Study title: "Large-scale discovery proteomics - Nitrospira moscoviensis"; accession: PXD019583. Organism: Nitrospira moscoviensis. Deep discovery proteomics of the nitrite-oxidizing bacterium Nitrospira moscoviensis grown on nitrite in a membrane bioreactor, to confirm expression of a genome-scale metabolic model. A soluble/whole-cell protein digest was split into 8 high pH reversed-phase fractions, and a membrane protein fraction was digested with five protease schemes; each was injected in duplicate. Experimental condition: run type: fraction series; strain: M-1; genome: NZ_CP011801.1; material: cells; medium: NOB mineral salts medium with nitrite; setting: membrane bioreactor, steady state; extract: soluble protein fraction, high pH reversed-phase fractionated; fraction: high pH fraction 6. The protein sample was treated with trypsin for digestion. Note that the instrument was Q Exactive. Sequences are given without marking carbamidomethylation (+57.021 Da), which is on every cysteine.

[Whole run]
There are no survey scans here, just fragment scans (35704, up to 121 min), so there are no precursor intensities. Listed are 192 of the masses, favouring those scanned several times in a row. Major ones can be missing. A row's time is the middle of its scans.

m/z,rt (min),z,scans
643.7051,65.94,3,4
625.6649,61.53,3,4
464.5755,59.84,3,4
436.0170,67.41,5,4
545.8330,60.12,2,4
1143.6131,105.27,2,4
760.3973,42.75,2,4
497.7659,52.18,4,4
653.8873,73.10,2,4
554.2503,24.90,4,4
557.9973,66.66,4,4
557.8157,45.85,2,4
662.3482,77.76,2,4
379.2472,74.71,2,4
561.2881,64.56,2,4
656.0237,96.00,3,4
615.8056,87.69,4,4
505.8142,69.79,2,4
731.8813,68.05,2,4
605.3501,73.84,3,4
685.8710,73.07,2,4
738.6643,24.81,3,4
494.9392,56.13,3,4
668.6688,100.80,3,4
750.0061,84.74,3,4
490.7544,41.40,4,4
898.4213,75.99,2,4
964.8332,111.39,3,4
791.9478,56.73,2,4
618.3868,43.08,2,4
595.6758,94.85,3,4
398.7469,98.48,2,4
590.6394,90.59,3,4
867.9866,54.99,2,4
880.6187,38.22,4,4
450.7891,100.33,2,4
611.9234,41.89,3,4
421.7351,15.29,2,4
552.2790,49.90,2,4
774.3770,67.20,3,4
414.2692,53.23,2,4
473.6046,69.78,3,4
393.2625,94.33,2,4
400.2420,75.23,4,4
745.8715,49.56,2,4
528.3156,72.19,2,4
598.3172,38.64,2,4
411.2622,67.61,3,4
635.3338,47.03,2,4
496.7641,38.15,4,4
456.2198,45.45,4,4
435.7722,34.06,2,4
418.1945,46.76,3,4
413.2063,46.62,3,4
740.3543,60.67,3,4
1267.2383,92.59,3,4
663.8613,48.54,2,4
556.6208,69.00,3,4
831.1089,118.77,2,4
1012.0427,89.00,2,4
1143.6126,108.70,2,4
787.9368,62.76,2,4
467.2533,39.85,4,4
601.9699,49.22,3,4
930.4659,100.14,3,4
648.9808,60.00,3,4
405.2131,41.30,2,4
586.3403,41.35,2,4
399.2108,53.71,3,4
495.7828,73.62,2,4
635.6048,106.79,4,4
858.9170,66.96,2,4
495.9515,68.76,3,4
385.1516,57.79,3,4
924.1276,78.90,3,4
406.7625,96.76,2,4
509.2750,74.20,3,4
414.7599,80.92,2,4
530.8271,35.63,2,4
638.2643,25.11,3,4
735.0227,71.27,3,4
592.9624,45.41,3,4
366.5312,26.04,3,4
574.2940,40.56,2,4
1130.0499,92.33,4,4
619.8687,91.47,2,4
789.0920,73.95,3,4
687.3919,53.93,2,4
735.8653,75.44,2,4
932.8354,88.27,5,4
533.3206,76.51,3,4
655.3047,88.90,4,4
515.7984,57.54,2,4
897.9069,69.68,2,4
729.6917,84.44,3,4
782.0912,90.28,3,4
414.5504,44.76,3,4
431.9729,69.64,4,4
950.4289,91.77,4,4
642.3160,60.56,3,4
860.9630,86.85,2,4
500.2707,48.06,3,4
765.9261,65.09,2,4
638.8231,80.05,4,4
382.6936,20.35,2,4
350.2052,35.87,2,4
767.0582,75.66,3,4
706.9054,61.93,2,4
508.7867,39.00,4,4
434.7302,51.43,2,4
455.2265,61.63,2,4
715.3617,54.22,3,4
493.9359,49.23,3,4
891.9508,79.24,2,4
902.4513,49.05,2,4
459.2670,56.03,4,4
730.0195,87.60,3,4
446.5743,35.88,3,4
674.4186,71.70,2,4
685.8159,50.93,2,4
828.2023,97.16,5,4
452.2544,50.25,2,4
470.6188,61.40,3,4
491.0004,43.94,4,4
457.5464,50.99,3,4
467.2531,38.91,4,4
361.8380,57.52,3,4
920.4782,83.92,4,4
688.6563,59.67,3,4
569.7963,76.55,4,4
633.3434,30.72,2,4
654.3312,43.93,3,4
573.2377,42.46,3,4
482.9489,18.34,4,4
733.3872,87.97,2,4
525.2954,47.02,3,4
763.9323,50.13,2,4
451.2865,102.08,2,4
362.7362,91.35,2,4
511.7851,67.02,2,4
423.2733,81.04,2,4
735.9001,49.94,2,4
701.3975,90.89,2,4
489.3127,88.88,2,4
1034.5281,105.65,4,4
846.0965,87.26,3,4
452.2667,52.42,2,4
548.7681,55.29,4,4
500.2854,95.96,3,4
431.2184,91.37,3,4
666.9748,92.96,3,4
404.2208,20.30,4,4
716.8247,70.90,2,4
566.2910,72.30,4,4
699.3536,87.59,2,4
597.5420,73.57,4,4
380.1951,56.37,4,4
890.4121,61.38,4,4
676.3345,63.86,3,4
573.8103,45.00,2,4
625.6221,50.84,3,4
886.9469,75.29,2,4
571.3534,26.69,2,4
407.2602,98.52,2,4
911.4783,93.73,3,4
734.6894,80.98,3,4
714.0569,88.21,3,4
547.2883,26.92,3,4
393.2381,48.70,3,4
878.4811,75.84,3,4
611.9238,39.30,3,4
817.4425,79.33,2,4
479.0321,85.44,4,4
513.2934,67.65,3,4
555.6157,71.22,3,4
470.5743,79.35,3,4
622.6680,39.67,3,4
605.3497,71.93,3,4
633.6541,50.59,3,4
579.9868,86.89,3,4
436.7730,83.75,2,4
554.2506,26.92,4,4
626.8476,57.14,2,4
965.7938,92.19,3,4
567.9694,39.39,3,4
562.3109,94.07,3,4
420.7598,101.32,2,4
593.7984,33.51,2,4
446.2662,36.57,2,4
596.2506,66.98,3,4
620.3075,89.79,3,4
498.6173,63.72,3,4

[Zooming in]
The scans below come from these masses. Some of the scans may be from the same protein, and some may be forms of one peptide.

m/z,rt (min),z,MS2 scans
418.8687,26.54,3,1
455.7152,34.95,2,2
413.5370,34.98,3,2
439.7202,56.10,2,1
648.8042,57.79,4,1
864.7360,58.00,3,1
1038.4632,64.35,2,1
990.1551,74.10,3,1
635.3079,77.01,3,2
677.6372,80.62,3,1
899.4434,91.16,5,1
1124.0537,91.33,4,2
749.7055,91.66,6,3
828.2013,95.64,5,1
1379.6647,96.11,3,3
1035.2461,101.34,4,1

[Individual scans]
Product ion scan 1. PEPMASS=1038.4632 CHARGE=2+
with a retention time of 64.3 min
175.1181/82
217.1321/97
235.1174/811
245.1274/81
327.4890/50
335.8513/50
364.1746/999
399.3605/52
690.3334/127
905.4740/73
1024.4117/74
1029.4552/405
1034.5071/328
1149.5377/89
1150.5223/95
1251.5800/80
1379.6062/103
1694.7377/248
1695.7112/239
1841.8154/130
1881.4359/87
Possible sequences:
#1 HPFWEETN(+0.98)ESKPMWTR (prob. 0.99)
Explained peaks: y1 175.1181, int PF-CO 217.1321, b2 235.1174, int PF 245.1274, b3-H2O 364.1746, y5 690.3334, y7 905.4740, b8-H2O 1024.4117, precursor-H2O++ 1029.4552, y8 1034.5071, y9 1149.5377, y11 1379.6062, y13 1694.7377, y14 1841.8154

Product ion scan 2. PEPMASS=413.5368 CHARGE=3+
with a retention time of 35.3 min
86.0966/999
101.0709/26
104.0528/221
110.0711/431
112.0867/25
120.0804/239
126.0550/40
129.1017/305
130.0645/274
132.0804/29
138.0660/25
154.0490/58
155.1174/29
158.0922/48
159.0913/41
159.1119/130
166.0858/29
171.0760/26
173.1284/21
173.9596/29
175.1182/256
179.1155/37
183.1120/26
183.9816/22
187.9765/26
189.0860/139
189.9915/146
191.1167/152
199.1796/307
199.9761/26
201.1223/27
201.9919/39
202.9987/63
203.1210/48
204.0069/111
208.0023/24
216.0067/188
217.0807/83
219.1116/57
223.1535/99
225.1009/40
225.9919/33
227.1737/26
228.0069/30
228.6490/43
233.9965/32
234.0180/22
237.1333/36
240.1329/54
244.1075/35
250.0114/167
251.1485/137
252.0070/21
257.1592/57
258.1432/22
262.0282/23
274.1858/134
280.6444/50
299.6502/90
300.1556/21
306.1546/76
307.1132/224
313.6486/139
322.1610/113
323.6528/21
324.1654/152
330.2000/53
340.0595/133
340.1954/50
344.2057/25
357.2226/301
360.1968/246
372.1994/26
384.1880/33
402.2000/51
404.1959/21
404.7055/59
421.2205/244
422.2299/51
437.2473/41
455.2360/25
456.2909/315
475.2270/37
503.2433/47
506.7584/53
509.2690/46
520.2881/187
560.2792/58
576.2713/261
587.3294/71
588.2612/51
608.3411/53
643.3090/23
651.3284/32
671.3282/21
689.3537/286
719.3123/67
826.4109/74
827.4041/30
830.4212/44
Possible sequences:
#1 SEKGWMVM(+15.99)VR (prob. 0.99)
Explained peaks: M immonium 104.0528, R-NH3 immonium 112.0867, y1-NH3 158.0922, W immonium 159.0913, y1 175.1182, a2 189.0860, b2 217.0807, y2-NH3 257.1592, y2 274.1858, y3-CH4SO 357.2226, b4-H2O 384.1880, b4 402.2000, y3-NH3 404.1959, y3 421.2205, y4-CH4SO 456.2909, y4 520.2881, y5-CH4SO 587.3294, y5 651.3284, b6 719.3123
Probable second peptide in the scan: LISVHLTDGQR [z=3] - b2 227.1737, y3 360.1968, y4 475.2270, y5 576.2713, y6 689.3537, y7 826.4109

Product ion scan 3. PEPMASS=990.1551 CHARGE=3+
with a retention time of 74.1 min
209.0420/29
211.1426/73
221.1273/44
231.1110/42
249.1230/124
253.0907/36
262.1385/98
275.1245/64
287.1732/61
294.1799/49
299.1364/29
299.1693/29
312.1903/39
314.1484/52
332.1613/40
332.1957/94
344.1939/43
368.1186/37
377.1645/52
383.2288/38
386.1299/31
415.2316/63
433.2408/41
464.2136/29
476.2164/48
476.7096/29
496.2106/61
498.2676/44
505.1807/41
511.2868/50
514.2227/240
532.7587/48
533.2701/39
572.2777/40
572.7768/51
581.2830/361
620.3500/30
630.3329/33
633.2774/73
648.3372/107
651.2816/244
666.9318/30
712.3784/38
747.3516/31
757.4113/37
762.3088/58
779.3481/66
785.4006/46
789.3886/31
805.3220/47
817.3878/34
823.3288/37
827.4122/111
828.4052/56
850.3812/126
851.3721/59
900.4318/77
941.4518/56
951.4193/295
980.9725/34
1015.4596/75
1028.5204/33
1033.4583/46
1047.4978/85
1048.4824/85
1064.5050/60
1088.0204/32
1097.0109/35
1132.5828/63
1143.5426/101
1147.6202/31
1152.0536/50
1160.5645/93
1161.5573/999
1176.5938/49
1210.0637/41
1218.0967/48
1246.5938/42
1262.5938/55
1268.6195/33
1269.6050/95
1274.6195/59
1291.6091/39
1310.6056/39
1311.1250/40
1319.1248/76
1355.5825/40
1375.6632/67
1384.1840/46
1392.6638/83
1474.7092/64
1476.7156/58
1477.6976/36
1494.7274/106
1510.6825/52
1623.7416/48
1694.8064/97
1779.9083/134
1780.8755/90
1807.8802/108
Possible sequences:
#1 AIFTTNPFVRPDDYGIPITAQHHDDK (prob. 0.99)
Explained peaks: int IP 211.1426, int FT-CO 221.1273, int FT-H2O 231.1110, int FT 249.1230, int HD 253.0907, y2 262.1385, int HH 275.1245, int PIT-H2O 294.1799, int PIT 312.1903, b3 332.1957, int PFV 344.1939, int HDD 368.1186, y3 377.1645, int PITA 383.2288, b4-H2O 415.2316, b4 433.2408, int FTTN 464.2136, y8++ 476.2164, y4-H2O 496.2106, int PITAQ 511.2868, y4 514.2227, y9++ 532.7587, y10-H2O++ 572.2777, y10-NH3++ 572.7768, y10++ 581.2830, y5-H2O 633.2774, b6 648.3372, y5 651.2816, int PFVRPD 712.3784, y6-NH3 762.3088, y6 779.3481, y7 850.3812, y8 951.4193, y9 1064.5050, y10-H2O 1143.5426, b10 1147.6202, y20-H2O++ 1152.0536, y10 1161.5573, y21++ 1218.0967, y22++ 1268.6195, y23-NH3++ 1310.6056, y23++ 1319.1248, y24++ 1392.6638, b13 1474.7092, y13-H2O 1476.7156, y13-NH3 1477.6976, y13 1494.7274, b15 1694.8064, a16 1779.9083, b16 1807.8802

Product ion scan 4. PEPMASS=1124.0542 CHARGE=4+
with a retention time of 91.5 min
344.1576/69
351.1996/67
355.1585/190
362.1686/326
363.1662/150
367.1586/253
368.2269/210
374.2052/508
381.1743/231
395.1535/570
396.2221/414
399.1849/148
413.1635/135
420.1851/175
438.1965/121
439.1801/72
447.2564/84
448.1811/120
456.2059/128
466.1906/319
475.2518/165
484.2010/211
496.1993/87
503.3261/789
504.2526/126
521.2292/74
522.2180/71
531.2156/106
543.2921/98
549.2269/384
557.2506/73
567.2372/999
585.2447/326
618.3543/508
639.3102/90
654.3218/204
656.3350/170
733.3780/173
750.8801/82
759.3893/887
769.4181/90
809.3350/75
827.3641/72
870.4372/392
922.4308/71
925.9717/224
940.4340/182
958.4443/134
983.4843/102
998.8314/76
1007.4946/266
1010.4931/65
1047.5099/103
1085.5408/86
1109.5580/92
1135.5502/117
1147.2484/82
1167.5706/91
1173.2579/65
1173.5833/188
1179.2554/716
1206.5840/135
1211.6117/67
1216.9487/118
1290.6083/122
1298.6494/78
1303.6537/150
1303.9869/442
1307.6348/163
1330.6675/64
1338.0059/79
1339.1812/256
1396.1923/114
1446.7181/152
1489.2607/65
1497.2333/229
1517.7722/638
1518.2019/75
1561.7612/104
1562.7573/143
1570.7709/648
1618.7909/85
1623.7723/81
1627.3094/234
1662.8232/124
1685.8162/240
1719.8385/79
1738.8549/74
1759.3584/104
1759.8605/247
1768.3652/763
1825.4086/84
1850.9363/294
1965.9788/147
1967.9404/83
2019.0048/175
Possible sequences:
#1 EGPEATPYLPNAIFTTNPFVRPDDYGIPITAQHHDDKTVR (prob. 0.99)
Explained peaks: int TPY-H2O 344.1576, int GPEA 355.1585, int TPY 362.1686, int PYL 374.2052, b4-H2O 395.1535, int LPNA 396.2221, int PEAT 399.1849, b4 413.1635, a5 456.2059, b5-H2O 466.1906, int TPYL 475.2518, b5 484.2010, y4 503.3261, y8++ 504.2526, int PNAIF 543.2921, a6 557.2506, b6-H2O 567.2372, b6 585.2447, y5 618.3543, y11++ 654.3218, int PYLPNA 656.3350, y6 733.3780, y13-NH3++ 750.8801, y13++ 759.3893, y7 870.4372, y16++ 925.9717, b9-H2O 940.4340, b9 958.4443, y17++ 983.4843, y8 1007.4946, y27+++ 1047.5099, y9 1135.5502, y20++ 1167.5706, y31+++ 1179.2554, y10 1206.5840, y32+++ 1216.9487, y11-NH3 1290.6083, y34+++ 1303.6537, y34+++ 13C 1303.9869, y11 1307.6348, y24++ 1396.1923, y25++ 1446.7181, y26++ 1497.2333, y13 1517.7722, y27-H2O++ 1561.7612, y27++ 1570.7709, y28-NH3++ 1618.7909, y28++ 1627.3094, y29++ 1662.8232, y30++ 1719.8385, y31-H2O++ 1759.3584, y31-NH3++ 1759.8605, y31++ 1768.3652, y16 1850.9363, y17 1965.9788

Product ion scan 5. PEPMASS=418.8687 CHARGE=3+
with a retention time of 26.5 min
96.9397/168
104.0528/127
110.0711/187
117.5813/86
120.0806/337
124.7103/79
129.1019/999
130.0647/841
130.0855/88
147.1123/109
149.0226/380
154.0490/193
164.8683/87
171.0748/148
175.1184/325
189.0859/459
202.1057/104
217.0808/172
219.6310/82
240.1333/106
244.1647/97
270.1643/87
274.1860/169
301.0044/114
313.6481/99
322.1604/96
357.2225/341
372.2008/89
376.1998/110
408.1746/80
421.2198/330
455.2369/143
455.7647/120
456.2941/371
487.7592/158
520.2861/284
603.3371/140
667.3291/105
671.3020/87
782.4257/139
Against scan 2, this peptide measures about 16.00 Da heavier. Recurring here: scan 2's b2, y1, y2, y3 and y4. Moved by the same mass: that scan's y5 to 667.3291.
Possible sequences:
#1 SEKGWM(+15.99)VM(+15.99)VR (prob. 0.99)
Explained peaks: M immonium 104.0528, y1 175.1184, a2 189.0859, b2 217.0808, y2 274.1860, y3-CH4SO 357.2225, int KGW 372.2008, y3 421.2198, y4-CH4SO 456.2941, y4 520.2861, y5 667.3291

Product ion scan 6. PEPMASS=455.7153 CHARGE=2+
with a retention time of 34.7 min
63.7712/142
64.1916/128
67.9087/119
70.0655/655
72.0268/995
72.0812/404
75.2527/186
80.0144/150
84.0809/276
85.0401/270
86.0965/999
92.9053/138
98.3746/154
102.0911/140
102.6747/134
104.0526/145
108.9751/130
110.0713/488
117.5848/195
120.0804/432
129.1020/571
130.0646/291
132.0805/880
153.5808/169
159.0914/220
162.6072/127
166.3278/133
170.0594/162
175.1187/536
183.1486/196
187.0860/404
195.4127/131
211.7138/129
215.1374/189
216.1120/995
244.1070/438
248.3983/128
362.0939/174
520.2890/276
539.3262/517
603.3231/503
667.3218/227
Compared with scan 5, the neutral mass is about 344.17 Da lighter. Shared peaks include scan 5's y1, y4 and y5.
Possible sequences:
#1 GWM(+15.99)VM(+15.99)VR (prob. 0.98)
Explained peaks: V immonium 72.0812, M immonium 104.0526, W immonium 159.0914, y1 175.1187, a2 216.1120, b2 244.1070, y4 520.2890, y5 667.3218

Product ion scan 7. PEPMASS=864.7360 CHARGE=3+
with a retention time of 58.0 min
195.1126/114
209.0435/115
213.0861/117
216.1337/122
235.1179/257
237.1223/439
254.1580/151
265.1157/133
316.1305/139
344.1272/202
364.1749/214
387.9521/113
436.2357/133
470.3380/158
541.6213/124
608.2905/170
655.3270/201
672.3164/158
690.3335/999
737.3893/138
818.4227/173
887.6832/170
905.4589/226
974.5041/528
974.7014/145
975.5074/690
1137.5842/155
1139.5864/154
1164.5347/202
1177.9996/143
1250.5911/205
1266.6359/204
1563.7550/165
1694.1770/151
Possible sequences:
#1 TYPRHPFWEETNESKPMWTR (prob. 0.90)
Explained peaks: a2 237.1223, b2 265.1157, b5 655.3270, y5 690.3335, y6 818.4227, y7 905.4589, y18++ 1164.5347

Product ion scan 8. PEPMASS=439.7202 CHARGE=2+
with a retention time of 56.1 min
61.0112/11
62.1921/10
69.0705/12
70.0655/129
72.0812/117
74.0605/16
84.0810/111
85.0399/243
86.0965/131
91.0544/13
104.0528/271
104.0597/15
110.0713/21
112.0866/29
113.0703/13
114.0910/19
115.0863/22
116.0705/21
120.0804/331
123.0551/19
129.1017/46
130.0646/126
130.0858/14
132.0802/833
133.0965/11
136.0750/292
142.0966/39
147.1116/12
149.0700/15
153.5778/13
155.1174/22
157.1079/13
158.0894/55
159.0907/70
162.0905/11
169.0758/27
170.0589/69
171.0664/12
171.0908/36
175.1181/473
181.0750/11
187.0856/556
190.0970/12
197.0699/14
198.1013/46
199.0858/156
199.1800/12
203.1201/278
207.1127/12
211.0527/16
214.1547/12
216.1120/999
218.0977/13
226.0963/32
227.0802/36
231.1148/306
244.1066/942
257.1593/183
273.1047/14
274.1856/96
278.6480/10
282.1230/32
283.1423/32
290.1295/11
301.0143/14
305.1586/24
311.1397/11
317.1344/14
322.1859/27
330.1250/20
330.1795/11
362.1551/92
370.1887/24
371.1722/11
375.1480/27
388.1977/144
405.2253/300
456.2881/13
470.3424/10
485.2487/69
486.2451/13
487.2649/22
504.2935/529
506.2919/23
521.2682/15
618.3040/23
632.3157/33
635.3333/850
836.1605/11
Against scan 6, the neutral mass is about 31.99 Da lighter. The peaks in common include that scan's b2 and y1. Shifted by that mass: scan 6's y5 to 635.3333.
Possible sequences:
#1 GWMVMVR (prob. 0.99)
Explained peaks: V immonium 72.0812, M immonium 104.0528, R-NH3 immonium 112.0866, y1-H2O 157.1079, y1-NH3 158.0894, W immonium 159.0907, y1 175.1181, int MV-CO 203.1201, a2 216.1120, b2-H2O 226.0963, int MV 231.1148, b2 244.1066, y2-NH3 257.1593, y2 274.1856, int MVM 362.1551, b3 375.1480, y3-NH3 388.1977, y3 405.2253, y4-NH3 487.2649, y4 504.2935, y5-NH3 618.3040, y5 635.3333

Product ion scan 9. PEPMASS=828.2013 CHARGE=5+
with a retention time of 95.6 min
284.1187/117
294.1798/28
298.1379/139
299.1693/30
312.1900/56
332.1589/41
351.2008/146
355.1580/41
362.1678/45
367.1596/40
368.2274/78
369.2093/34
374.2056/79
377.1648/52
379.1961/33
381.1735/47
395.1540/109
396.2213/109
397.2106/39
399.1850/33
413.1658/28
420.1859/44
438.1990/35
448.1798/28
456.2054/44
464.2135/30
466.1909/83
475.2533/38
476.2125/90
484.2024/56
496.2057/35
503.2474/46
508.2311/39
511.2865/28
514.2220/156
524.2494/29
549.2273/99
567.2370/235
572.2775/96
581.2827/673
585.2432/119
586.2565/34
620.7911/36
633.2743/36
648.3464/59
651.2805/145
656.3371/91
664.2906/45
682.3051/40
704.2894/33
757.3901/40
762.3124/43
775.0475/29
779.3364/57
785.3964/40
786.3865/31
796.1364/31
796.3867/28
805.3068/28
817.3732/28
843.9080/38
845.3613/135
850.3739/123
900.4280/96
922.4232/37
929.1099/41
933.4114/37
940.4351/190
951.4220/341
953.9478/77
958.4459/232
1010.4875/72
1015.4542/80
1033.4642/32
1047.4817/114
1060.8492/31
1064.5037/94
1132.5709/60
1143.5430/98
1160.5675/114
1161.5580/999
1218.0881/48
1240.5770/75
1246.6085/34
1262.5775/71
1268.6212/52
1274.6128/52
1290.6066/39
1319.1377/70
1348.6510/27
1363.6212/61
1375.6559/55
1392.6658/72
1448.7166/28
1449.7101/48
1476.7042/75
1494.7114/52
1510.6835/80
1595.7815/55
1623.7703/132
Relative to scan 4, the neutral mass is about 356.22 Da lighter. The peaks in common include scan 4's b4, b5, b6 and b9. Moved by the same mass: scan 4's y6 to 377.1648 (y3 here), y7 to 514.2220 (y4 here), y8 to 651.2805 (y5 here), y9 to 779.3364 (y6 here), y10 to 850.3739 (y7 here).
Possible sequences:
#1 EGPEATPYLPNAIFTTNPFVRPDDYGIPITAQHHDDK (prob. 0.99)
Explained peaks: b3 284.1187, int PIT-H2O 294.1798, int PEA 298.1379, int NAI 299.1693, int PIT 312.1900, int GPEA 355.1580, int TPY 362.1678, int PYL 374.2056, y3 377.1648, b4-H2O 395.1540, int LPNA 396.2213, int PEAT 399.1850, b4 413.1658, a5 456.2054, int FTTN 464.2135, b5-H2O 466.1909, int TPYL 475.2533, y8++ 476.2125, b5 484.2024, y4-H2O 496.2057, int PITAQ 511.2865, y4 514.2220, y9-NH3++ 524.2494, b6-H2O 567.2370, y10-H2O++ 572.2775, y10++ 581.2827, b6 585.2432, y5-H2O 633.2743, int PITAQH 648.3464, y5 651.2805, int PYLPNA 656.3371, b7-H2O 664.2906, b7 682.3051, y6-NH3 762.3124, y6 779.3364, a8 817.3732, b8 845.3613, y7 850.3739, y8-H2O 933.4114, b9-H2O 940.4351, y8 951.4220, b9 958.4459, y9-NH3 1047.4817, y9 1064.5037, y10-H2O 1143.5430, y10 1161.5580, y21++ 1218.0881, b12 1240.5770, y22++ 1268.6212, y23++ 1319.1377, y24++ 1392.6658, y13-H2O 1476.7042, y13 1494.7114

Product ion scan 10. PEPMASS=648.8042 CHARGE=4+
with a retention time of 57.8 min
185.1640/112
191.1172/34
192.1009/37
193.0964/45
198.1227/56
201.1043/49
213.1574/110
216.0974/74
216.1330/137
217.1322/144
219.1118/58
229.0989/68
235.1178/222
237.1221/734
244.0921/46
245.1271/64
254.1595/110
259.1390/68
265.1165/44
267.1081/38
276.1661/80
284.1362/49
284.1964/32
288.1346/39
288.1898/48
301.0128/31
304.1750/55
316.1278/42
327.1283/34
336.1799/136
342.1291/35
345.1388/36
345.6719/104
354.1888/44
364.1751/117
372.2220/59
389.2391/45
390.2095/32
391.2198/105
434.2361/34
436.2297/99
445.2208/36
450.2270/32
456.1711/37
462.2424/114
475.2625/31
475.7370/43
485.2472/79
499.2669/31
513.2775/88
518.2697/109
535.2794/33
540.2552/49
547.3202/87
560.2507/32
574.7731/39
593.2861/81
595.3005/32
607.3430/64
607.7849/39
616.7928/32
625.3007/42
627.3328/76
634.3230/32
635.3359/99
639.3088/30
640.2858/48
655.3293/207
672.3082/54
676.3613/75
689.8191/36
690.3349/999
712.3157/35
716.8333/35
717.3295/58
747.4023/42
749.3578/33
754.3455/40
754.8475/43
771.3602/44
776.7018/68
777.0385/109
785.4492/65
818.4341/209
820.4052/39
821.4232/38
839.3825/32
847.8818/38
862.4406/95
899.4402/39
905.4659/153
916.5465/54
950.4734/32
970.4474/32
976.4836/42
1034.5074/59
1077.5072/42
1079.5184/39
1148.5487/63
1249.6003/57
The same neutral mass as scan 7, in a different charge state and at about the same time. The peaks in common include that scan's b2, b5, y5, y6 and y7.
Possible sequences:
#1 TYPRHPFWEETNESKPMWTR (prob. 0.99)
Explained peaks: int SK-H2O 198.1227, int PM-CO 201.1043, int TN 216.0974, int SK 216.1330, int PF-CO 217.1322, b5+++ 219.1118, int PM 229.0989, int HP 235.1178, a2 237.1221, int NE 244.0921, int PF 245.1271, int PR 254.1595, y2-NH3 259.1390, b2 265.1165, y2 276.1661, int WT 288.1346, int WE 316.1278, int ETN-H2O 327.1283, int ETN 345.1388, y5++ 345.6719, int PRH 391.2198, y3-NH3 445.2208, b7++ 450.2270, y3 462.2424, b4 518.2697, int PFWE 560.2507, y9++ 574.7731, y4 593.2861, b9++ 607.7849, y10-NH3++ 616.7928, y10++ 625.3007, a5 627.3328, int PRHPF 635.3359, b5 655.3293, b10++ 672.3082, y11++ 689.8191, y5 690.3349, y12++ 754.3455, y12++ 13C 754.8475, y18+++ 776.7018, y18+++ 13C 777.0385, y6 818.4341, b7 899.4402, y7 905.4659, y8 1034.5074, y9 1148.5487, y10 1249.6003

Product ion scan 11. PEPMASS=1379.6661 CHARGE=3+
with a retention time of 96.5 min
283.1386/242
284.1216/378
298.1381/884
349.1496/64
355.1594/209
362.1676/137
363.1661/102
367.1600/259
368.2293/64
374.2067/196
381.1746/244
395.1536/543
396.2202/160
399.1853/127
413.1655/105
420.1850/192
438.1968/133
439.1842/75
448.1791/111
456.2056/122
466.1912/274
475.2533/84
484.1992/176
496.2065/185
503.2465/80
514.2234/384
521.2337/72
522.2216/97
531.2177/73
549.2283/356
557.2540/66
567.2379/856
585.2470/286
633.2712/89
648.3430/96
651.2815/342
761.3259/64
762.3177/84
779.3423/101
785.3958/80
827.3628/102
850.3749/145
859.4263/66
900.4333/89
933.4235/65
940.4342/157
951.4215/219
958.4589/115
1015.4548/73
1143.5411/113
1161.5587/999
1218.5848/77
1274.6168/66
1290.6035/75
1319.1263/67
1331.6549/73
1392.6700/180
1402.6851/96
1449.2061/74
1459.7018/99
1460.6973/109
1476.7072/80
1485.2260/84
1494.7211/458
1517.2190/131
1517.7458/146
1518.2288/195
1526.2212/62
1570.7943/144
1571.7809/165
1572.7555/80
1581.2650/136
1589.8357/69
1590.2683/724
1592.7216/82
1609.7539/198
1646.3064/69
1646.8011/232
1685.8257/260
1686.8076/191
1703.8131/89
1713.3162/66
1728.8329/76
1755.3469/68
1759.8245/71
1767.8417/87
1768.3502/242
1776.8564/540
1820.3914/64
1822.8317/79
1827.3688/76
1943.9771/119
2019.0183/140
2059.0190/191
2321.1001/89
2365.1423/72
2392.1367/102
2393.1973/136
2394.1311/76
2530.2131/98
Same neutral mass as scan 9, in a different charge state. Recurring here: scan 9's y5, y6, y7, y8, y10, y13, y23++ and y24++.
Possible sequences:
#1 EGPEATPYLPNAIFTTNPFVRPDDYGIPITAQHHDDK (prob. 0.99)
Explained peaks: int PNA 283.1386, b3 284.1216, int PEA 298.1381, int GPEA 355.1594, int TPY 362.1676, int PYL 374.2067, y6-H2O++ 381.1746, b4-H2O 395.1536, int LPNA 396.2202, int PEAT 399.1853, b4 413.1655, a5 456.2056, b5-H2O 466.1912, int TPYL 475.2533, b5 484.1992, y4-H2O 496.2065, y4 514.2234, a6 557.2540, b6-H2O 567.2379, b6 585.2470, y5-H2O 633.2712, int PITAQH 648.3430, y5 651.2815, y6-H2O 761.3259, y6-NH3 762.3177, y6 779.3423, b8-H2O 827.3628, y7 850.3749, y8-H2O 933.4235, b9-H2O 940.4342, y8 951.4215, b9 958.4589, y10-H2O 1143.5411, y10 1161.5587, y23++ 1319.1263, y12 1331.6549, y24++ 1392.6700, y25++ 1449.2061, y13-H2O 1476.7072, y13 1494.7211, y28-H2O++ 1581.2650, y28++ 1590.2683, y14-NH3 1592.7216, y14 1609.7539, y29++ 1646.8011, y31-H2O++ 1767.8417, y31-NH3++ 1768.3502, y31++ 1776.8564, y32++ 1827.3688, y18-H2O 2059.0190, y20 2321.1001

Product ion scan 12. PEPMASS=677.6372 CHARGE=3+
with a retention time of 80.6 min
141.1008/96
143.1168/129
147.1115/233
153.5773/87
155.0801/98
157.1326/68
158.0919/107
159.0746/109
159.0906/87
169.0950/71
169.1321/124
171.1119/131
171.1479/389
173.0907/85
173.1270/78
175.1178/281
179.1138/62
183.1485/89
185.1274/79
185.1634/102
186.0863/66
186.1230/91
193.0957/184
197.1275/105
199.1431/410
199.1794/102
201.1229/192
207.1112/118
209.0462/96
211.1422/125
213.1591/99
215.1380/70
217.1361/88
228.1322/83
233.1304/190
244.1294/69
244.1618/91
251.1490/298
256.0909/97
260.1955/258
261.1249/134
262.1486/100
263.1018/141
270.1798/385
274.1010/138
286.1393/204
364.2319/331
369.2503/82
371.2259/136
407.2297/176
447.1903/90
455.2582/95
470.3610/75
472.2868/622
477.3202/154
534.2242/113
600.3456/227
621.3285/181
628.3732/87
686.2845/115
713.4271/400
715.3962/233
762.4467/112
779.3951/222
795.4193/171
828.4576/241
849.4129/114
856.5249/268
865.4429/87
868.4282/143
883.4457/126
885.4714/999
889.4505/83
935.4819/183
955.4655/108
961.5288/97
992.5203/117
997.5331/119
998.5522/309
Possible sequences:
#1 M(+15.99)LDASSTFYGYSADVM(+15.99)LK (prob. 0.90)
Explained peaks: y1 147.1115, b2-CH4SO 197.1275, a2 233.1304, y2 260.1955, b2 261.1249, y3 407.2297, b4 447.1903, b5 534.2242, y5 621.3285, y7-CH4SO 715.3962, y7 779.3951, y9-CH4SO 935.4819
Probable second peptide in the scan: LHLIIGDANMCEYATALK [z=3] - b2 251.1490, b3 364.2319, b4 477.3202, b7 762.4467, y7 795.4193

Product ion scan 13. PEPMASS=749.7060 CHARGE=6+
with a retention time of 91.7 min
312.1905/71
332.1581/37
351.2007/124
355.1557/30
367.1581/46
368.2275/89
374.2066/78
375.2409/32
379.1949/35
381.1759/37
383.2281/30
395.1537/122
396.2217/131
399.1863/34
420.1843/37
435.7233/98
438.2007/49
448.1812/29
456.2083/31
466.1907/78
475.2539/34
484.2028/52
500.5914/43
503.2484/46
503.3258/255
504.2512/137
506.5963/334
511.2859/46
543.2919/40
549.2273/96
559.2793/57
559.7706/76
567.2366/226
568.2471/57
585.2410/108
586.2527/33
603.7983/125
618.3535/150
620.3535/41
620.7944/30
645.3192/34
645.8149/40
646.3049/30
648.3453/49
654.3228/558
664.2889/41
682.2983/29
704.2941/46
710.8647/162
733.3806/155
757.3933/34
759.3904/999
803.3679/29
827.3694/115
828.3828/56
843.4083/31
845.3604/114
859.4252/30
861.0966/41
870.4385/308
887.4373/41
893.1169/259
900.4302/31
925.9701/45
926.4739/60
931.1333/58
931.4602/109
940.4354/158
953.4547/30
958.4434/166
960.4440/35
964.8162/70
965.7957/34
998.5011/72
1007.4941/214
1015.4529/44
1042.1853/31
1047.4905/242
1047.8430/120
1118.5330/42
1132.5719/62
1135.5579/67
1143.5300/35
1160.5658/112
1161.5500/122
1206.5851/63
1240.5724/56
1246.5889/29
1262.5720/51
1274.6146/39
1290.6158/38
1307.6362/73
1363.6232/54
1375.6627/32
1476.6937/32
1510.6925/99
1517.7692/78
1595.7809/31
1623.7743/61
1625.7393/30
The same neutral mass as scan 4, in a different charge state and at about the same time. Shared peaks include scan 4's y8++, y9, y10, y11, y11++, y13, y13++ and y16++.
Possible sequences:
#1 EGPEATPYLPNAIFTTNPFVRPDDYGIPITAQHHDDKTVR (prob. 0.99)
Explained peaks: int PIT 312.1905, int PYL 374.2066, y9+++ 379.1949, int PITA 383.2281, b4-H2O 395.1537, int LPNA 396.2217, int PEAT 399.1863, y7++ 435.7233, a5 456.2083, b5-H2O 466.1907, int TPYL 475.2539, b5 484.2028, y4 503.3258, y8++ 504.2512, y13+++ 506.5963, int PITAQ 511.2859, int PNAIF 543.2919, y9-H2O++ 559.2793, y9-NH3++ 559.7706, b6-H2O 567.2366, b6 585.2410, y10++ 603.7983, y5 618.3535, y11-H2O++ 645.3192, y11-NH3++ 645.8149, int PITAQH 648.3453, y11++ 654.3228, b7-H2O 664.2889, b7 682.2983, y12++ 710.8647, y6 733.3806, y13++ 759.3904, b8 845.3604, y7 870.4385, y23+++ 893.1169, y16++ 925.9701, y16++ 13C 926.4739, y24+++ 931.1333, y24+++ 13C 931.4602, b9-H2O 940.4354, b9 958.4434, y25+++ 964.8162, y26+++ 998.5011, y8 1007.4941, y9-NH3 1118.5330, y9 1135.5579, y10 1206.5851, b12 1240.5724, y11-NH3 1290.6158, y11 1307.6362, y13 1517.7692

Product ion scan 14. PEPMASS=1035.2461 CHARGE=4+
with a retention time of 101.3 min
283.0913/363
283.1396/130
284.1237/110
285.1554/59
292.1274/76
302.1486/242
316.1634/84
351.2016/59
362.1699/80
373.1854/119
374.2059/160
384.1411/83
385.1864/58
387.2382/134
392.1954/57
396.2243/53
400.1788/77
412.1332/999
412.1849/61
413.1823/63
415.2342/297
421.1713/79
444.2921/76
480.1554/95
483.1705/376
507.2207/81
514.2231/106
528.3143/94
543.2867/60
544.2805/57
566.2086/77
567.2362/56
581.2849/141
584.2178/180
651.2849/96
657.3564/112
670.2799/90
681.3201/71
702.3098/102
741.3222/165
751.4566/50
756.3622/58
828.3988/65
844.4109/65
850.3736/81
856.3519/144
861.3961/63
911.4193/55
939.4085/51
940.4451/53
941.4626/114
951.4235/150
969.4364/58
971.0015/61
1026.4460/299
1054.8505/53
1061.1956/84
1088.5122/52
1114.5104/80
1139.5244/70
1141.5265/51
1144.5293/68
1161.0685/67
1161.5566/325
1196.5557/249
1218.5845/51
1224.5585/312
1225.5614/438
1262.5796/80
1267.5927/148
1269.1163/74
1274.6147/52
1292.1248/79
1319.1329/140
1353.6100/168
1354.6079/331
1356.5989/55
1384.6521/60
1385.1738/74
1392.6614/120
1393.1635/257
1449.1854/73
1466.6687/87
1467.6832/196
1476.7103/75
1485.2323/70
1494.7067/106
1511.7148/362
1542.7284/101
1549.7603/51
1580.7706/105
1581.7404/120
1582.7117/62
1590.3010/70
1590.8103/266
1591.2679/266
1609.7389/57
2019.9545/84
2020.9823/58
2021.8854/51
Possible sequences:
#1 EGPEATPYLPNAIFTTN(+0.98)PFVRPDDYGIPITAQHHDDK (prob. 0.30)
#2 EGPEATPYLPN(+0.98)AIFTTNPFVRPDDYGIPITAQHHDDK (prob. 0.10)
#3 anything else (prob. 0.60)
Explained peaks, taking the likeliest candidate: b3 284.1237, y4 514.2231, b6-H2O 567.2362, y10++ 581.2849, y5 651.2849, y7 850.3736, y16++ 911.4193, b9-H2O 940.4451, y8 951.4235, y10-NH3 1144.5293, y20++ 1161.0685, y10 1161.5566, y21++ 1218.5845, y22++ 1269.1163, y24-NH3++ 1384.6521, y24++ 1393.1635, y13-H2O 1476.7103, y26++ 1485.2323, y13 1494.7067, y28-H2O++ 1581.7404, y14 1609.7389

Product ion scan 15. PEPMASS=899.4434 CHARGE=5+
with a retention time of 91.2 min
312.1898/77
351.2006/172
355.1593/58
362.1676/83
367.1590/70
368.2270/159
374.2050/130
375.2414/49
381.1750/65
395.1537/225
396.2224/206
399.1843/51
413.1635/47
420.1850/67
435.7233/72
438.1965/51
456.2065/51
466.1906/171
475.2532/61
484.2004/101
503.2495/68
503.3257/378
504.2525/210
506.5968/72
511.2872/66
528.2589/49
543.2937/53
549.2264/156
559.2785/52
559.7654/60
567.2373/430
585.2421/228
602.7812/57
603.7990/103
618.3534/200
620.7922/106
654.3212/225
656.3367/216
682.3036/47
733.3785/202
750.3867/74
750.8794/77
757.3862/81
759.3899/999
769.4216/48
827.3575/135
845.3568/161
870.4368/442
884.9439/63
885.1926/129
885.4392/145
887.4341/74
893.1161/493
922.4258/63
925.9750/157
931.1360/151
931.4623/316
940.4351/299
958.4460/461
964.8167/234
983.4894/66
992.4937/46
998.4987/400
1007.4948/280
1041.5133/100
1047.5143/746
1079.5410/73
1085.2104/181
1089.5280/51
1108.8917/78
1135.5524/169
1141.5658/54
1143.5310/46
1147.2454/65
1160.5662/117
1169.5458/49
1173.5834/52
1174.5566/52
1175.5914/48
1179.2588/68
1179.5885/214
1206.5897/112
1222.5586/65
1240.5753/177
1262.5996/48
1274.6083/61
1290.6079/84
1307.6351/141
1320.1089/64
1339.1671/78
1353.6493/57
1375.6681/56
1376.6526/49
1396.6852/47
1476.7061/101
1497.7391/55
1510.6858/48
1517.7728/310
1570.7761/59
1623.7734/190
The same neutral mass as scan 4, at another charge and at about the same time. Shared peaks include scan 4's y11++, y13, y13++, y16++, y17++, y27++, y27+++ and y31+++.
Possible sequences:
#1 EGPEATPYLPNAIFTTNPFVRPDDYGIPITAQHHDDKTVR (prob. 0.99)
Explained peaks: int PIT 312.1898, int GPEA 355.1593, int TPY 362.1676, int PYL 374.2050, b4-H2O 395.1537, int LPNA 396.2224, int PEAT 399.1843, b4 413.1635, y7++ 435.7233, a5 456.2065, b5-H2O 466.1906, int TPYL 475.2532, b5 484.2004, y4 503.3257, y8++ 504.2525, y13+++ 506.5968, int PITAQ 511.2872, y9-H2O++ 559.2785, y9-NH3++ 559.7654, b6-H2O 567.2373, b6 585.2421, y10++ 603.7990, y5 618.3534, y11++ 654.3212, int PYLPNA 656.3367, b7 682.3036, y6 733.3785, y13-H2O++ 750.3867, y13-NH3++ 750.8794, y13++ 759.3899, b8-H2O 827.3575, b8 845.3568, y7 870.4368, y23+++ 893.1161, y16++ 925.9750, y24+++ 931.1360, y24+++ 13C 931.4623, b9-H2O 940.4351, b9 958.4460, y25+++ 964.8167, y17++ 983.4894, y26+++ 998.4987, y8 1007.4948, y27+++ 1047.5143, y28+++ 1085.2104, y19++ 1089.5280, y29+++ 1108.8917, y9 1135.5524, b11 1169.5458, y31+++ 1179.2588, y31+++ 13C 1179.5885, y10 1206.5897, b12-H2O 1222.5586, b12 1240.5753, y11-NH3 1290.6079, y11 1307.6351, y23++ 1339.1671, b13 1353.6493, y13 1517.7728, y27++ 1570.7761

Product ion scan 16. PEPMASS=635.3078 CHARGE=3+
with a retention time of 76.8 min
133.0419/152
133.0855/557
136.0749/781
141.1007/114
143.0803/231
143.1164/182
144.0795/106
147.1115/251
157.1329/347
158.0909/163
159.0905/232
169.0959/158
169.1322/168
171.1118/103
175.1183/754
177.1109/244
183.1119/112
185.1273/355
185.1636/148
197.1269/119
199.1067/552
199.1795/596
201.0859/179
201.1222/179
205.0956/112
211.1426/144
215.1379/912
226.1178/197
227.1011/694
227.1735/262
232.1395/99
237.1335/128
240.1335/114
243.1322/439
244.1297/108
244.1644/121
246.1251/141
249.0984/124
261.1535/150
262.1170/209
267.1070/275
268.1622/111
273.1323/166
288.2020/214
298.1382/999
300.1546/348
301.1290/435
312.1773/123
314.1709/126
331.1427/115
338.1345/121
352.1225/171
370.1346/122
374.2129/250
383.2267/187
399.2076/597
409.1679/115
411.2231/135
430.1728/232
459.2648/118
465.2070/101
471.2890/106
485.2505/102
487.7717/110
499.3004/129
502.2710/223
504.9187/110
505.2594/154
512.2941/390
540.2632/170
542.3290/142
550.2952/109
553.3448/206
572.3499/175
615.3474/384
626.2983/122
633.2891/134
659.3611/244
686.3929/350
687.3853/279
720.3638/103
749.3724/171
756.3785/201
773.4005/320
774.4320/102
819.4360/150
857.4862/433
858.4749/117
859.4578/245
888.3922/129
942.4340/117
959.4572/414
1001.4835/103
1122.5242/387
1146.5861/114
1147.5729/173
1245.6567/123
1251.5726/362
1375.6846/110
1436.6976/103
Possible sequences:
#1 IEPEAIEYGENFISHR (prob. 0.99)
Explained peaks: Y immonium 136.0749, y1-NH3 158.0909, y1 175.1183, a2 215.1379, b2 243.1322, int PEA 298.1382, y2 312.1773, int EAI 314.1709, y3 399.2076, int PEAI 411.2231, int FISH 485.2505, y4 512.2941, b5 540.2632, y10++ 626.2983, y5 659.3611, y6-NH3 756.3785, y6 773.4005, y8-NH3 942.4340, y8 959.4572, y9 1122.5242, y10 1251.5726

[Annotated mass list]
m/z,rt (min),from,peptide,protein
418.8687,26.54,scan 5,SEKGWM(+15.99)VM(+15.99)VR,"Putative Nitrite oxidoreductase, alpha subunit (A0A0K2GJY5)"
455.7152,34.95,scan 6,GWM(+15.99)VM(+15.99)VR,"Putative Nitrite oxidoreductase, alpha subunit (A0A0K2GJY5)"
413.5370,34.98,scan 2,SEKGWMVM(+15.99)VR,"Putative Nitrite oxidoreductase, alpha subunit (A0A0K2GJY5)"
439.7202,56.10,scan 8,GWMVMVR,"Putative Nitrite oxidoreductase, alpha subunit (A0A0K2GJY5)"
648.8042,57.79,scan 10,TYPRHPFWEETNESKPMWTR,"Putative Nitrite oxidoreductase, alpha subunit (A0A0K2GJY5)"
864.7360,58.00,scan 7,TYPRHPFWEETNESKPMWTR,"Putative Nitrite oxidoreductase, alpha subunit (A0A0K2GJY5)"
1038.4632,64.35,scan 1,HPFWEETN(+0.98)ESKPMWTR,"Putative Nitrite oxidoreductase, alpha subunit (A0A0K2GJY5)"
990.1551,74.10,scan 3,AIFTTNPFVRPDDYGIPITAQHHDDK,"Putative Nitrite oxidoreductase, alpha subunit (A0A0K2GJY5)"
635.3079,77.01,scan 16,IEPEAIEYGENFISHR,"Putative Nitrite oxidoreductase, alpha subunit (A0A0K2GJY5)"
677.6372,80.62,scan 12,M(+15.99)LDASSTFYGYSADVM(+15.99)LK,"Putative Nitrite oxidoreductase, alpha subunit (A0A0K2GJY5)"
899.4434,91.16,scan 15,EGPEATPYLPNAIFTTNPFVRPDDYGIPITAQHHDDKTVR,"Putative Nitrite oxidoreductase, alpha subunit (A0A0K2GJY5)"
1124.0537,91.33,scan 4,EGPEATPYLPNAIFTTNPFVRPDDYGIPITAQHHDDKTVR,"Putative Nitrite oxidoreductase, alpha subunit (A0A0K2GJY5)"
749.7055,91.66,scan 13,EGPEATPYLPNAIFTTNPFVRPDDYGIPITAQHHDDKTVR,"Putative Nitrite oxidoreductase, alpha subunit (A0A0K2GJY5)"
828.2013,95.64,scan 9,EGPEATPYLPNAIFTTNPFVRPDDYGIPITAQHHDDK,"Putative Nitrite oxidoreductase, alpha subunit (A0A0K2GJY5)"
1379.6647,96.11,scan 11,EGPEATPYLPNAIFTTNPFVRPDDYGIPITAQHHDDK,"Putative Nitrite oxidoreductase, alpha subunit (A0A0K2GJY5)"
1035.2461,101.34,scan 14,EGPEATPYLPNAIFTTN(+0.98)PFVRPDDYGIPITAQHHDDK (only a guess),"Putative Nitrite oxidoreductase, alpha subunit (A0A0K2GJY5), if the peptide is right"

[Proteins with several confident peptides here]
- Scans 1, 2, 3, 4, 5, 6, 7, 8, 9, 10, 11, 12, 13, 15 and 16: 9 peptides of Putative Nitrite oxidoreductase, alpha subunit (NITMOv2_4538, A0A0K2GJY5). These scans cover residues 773-820 and 829-884 of its 1145 residues. Scan 14 may belong here too.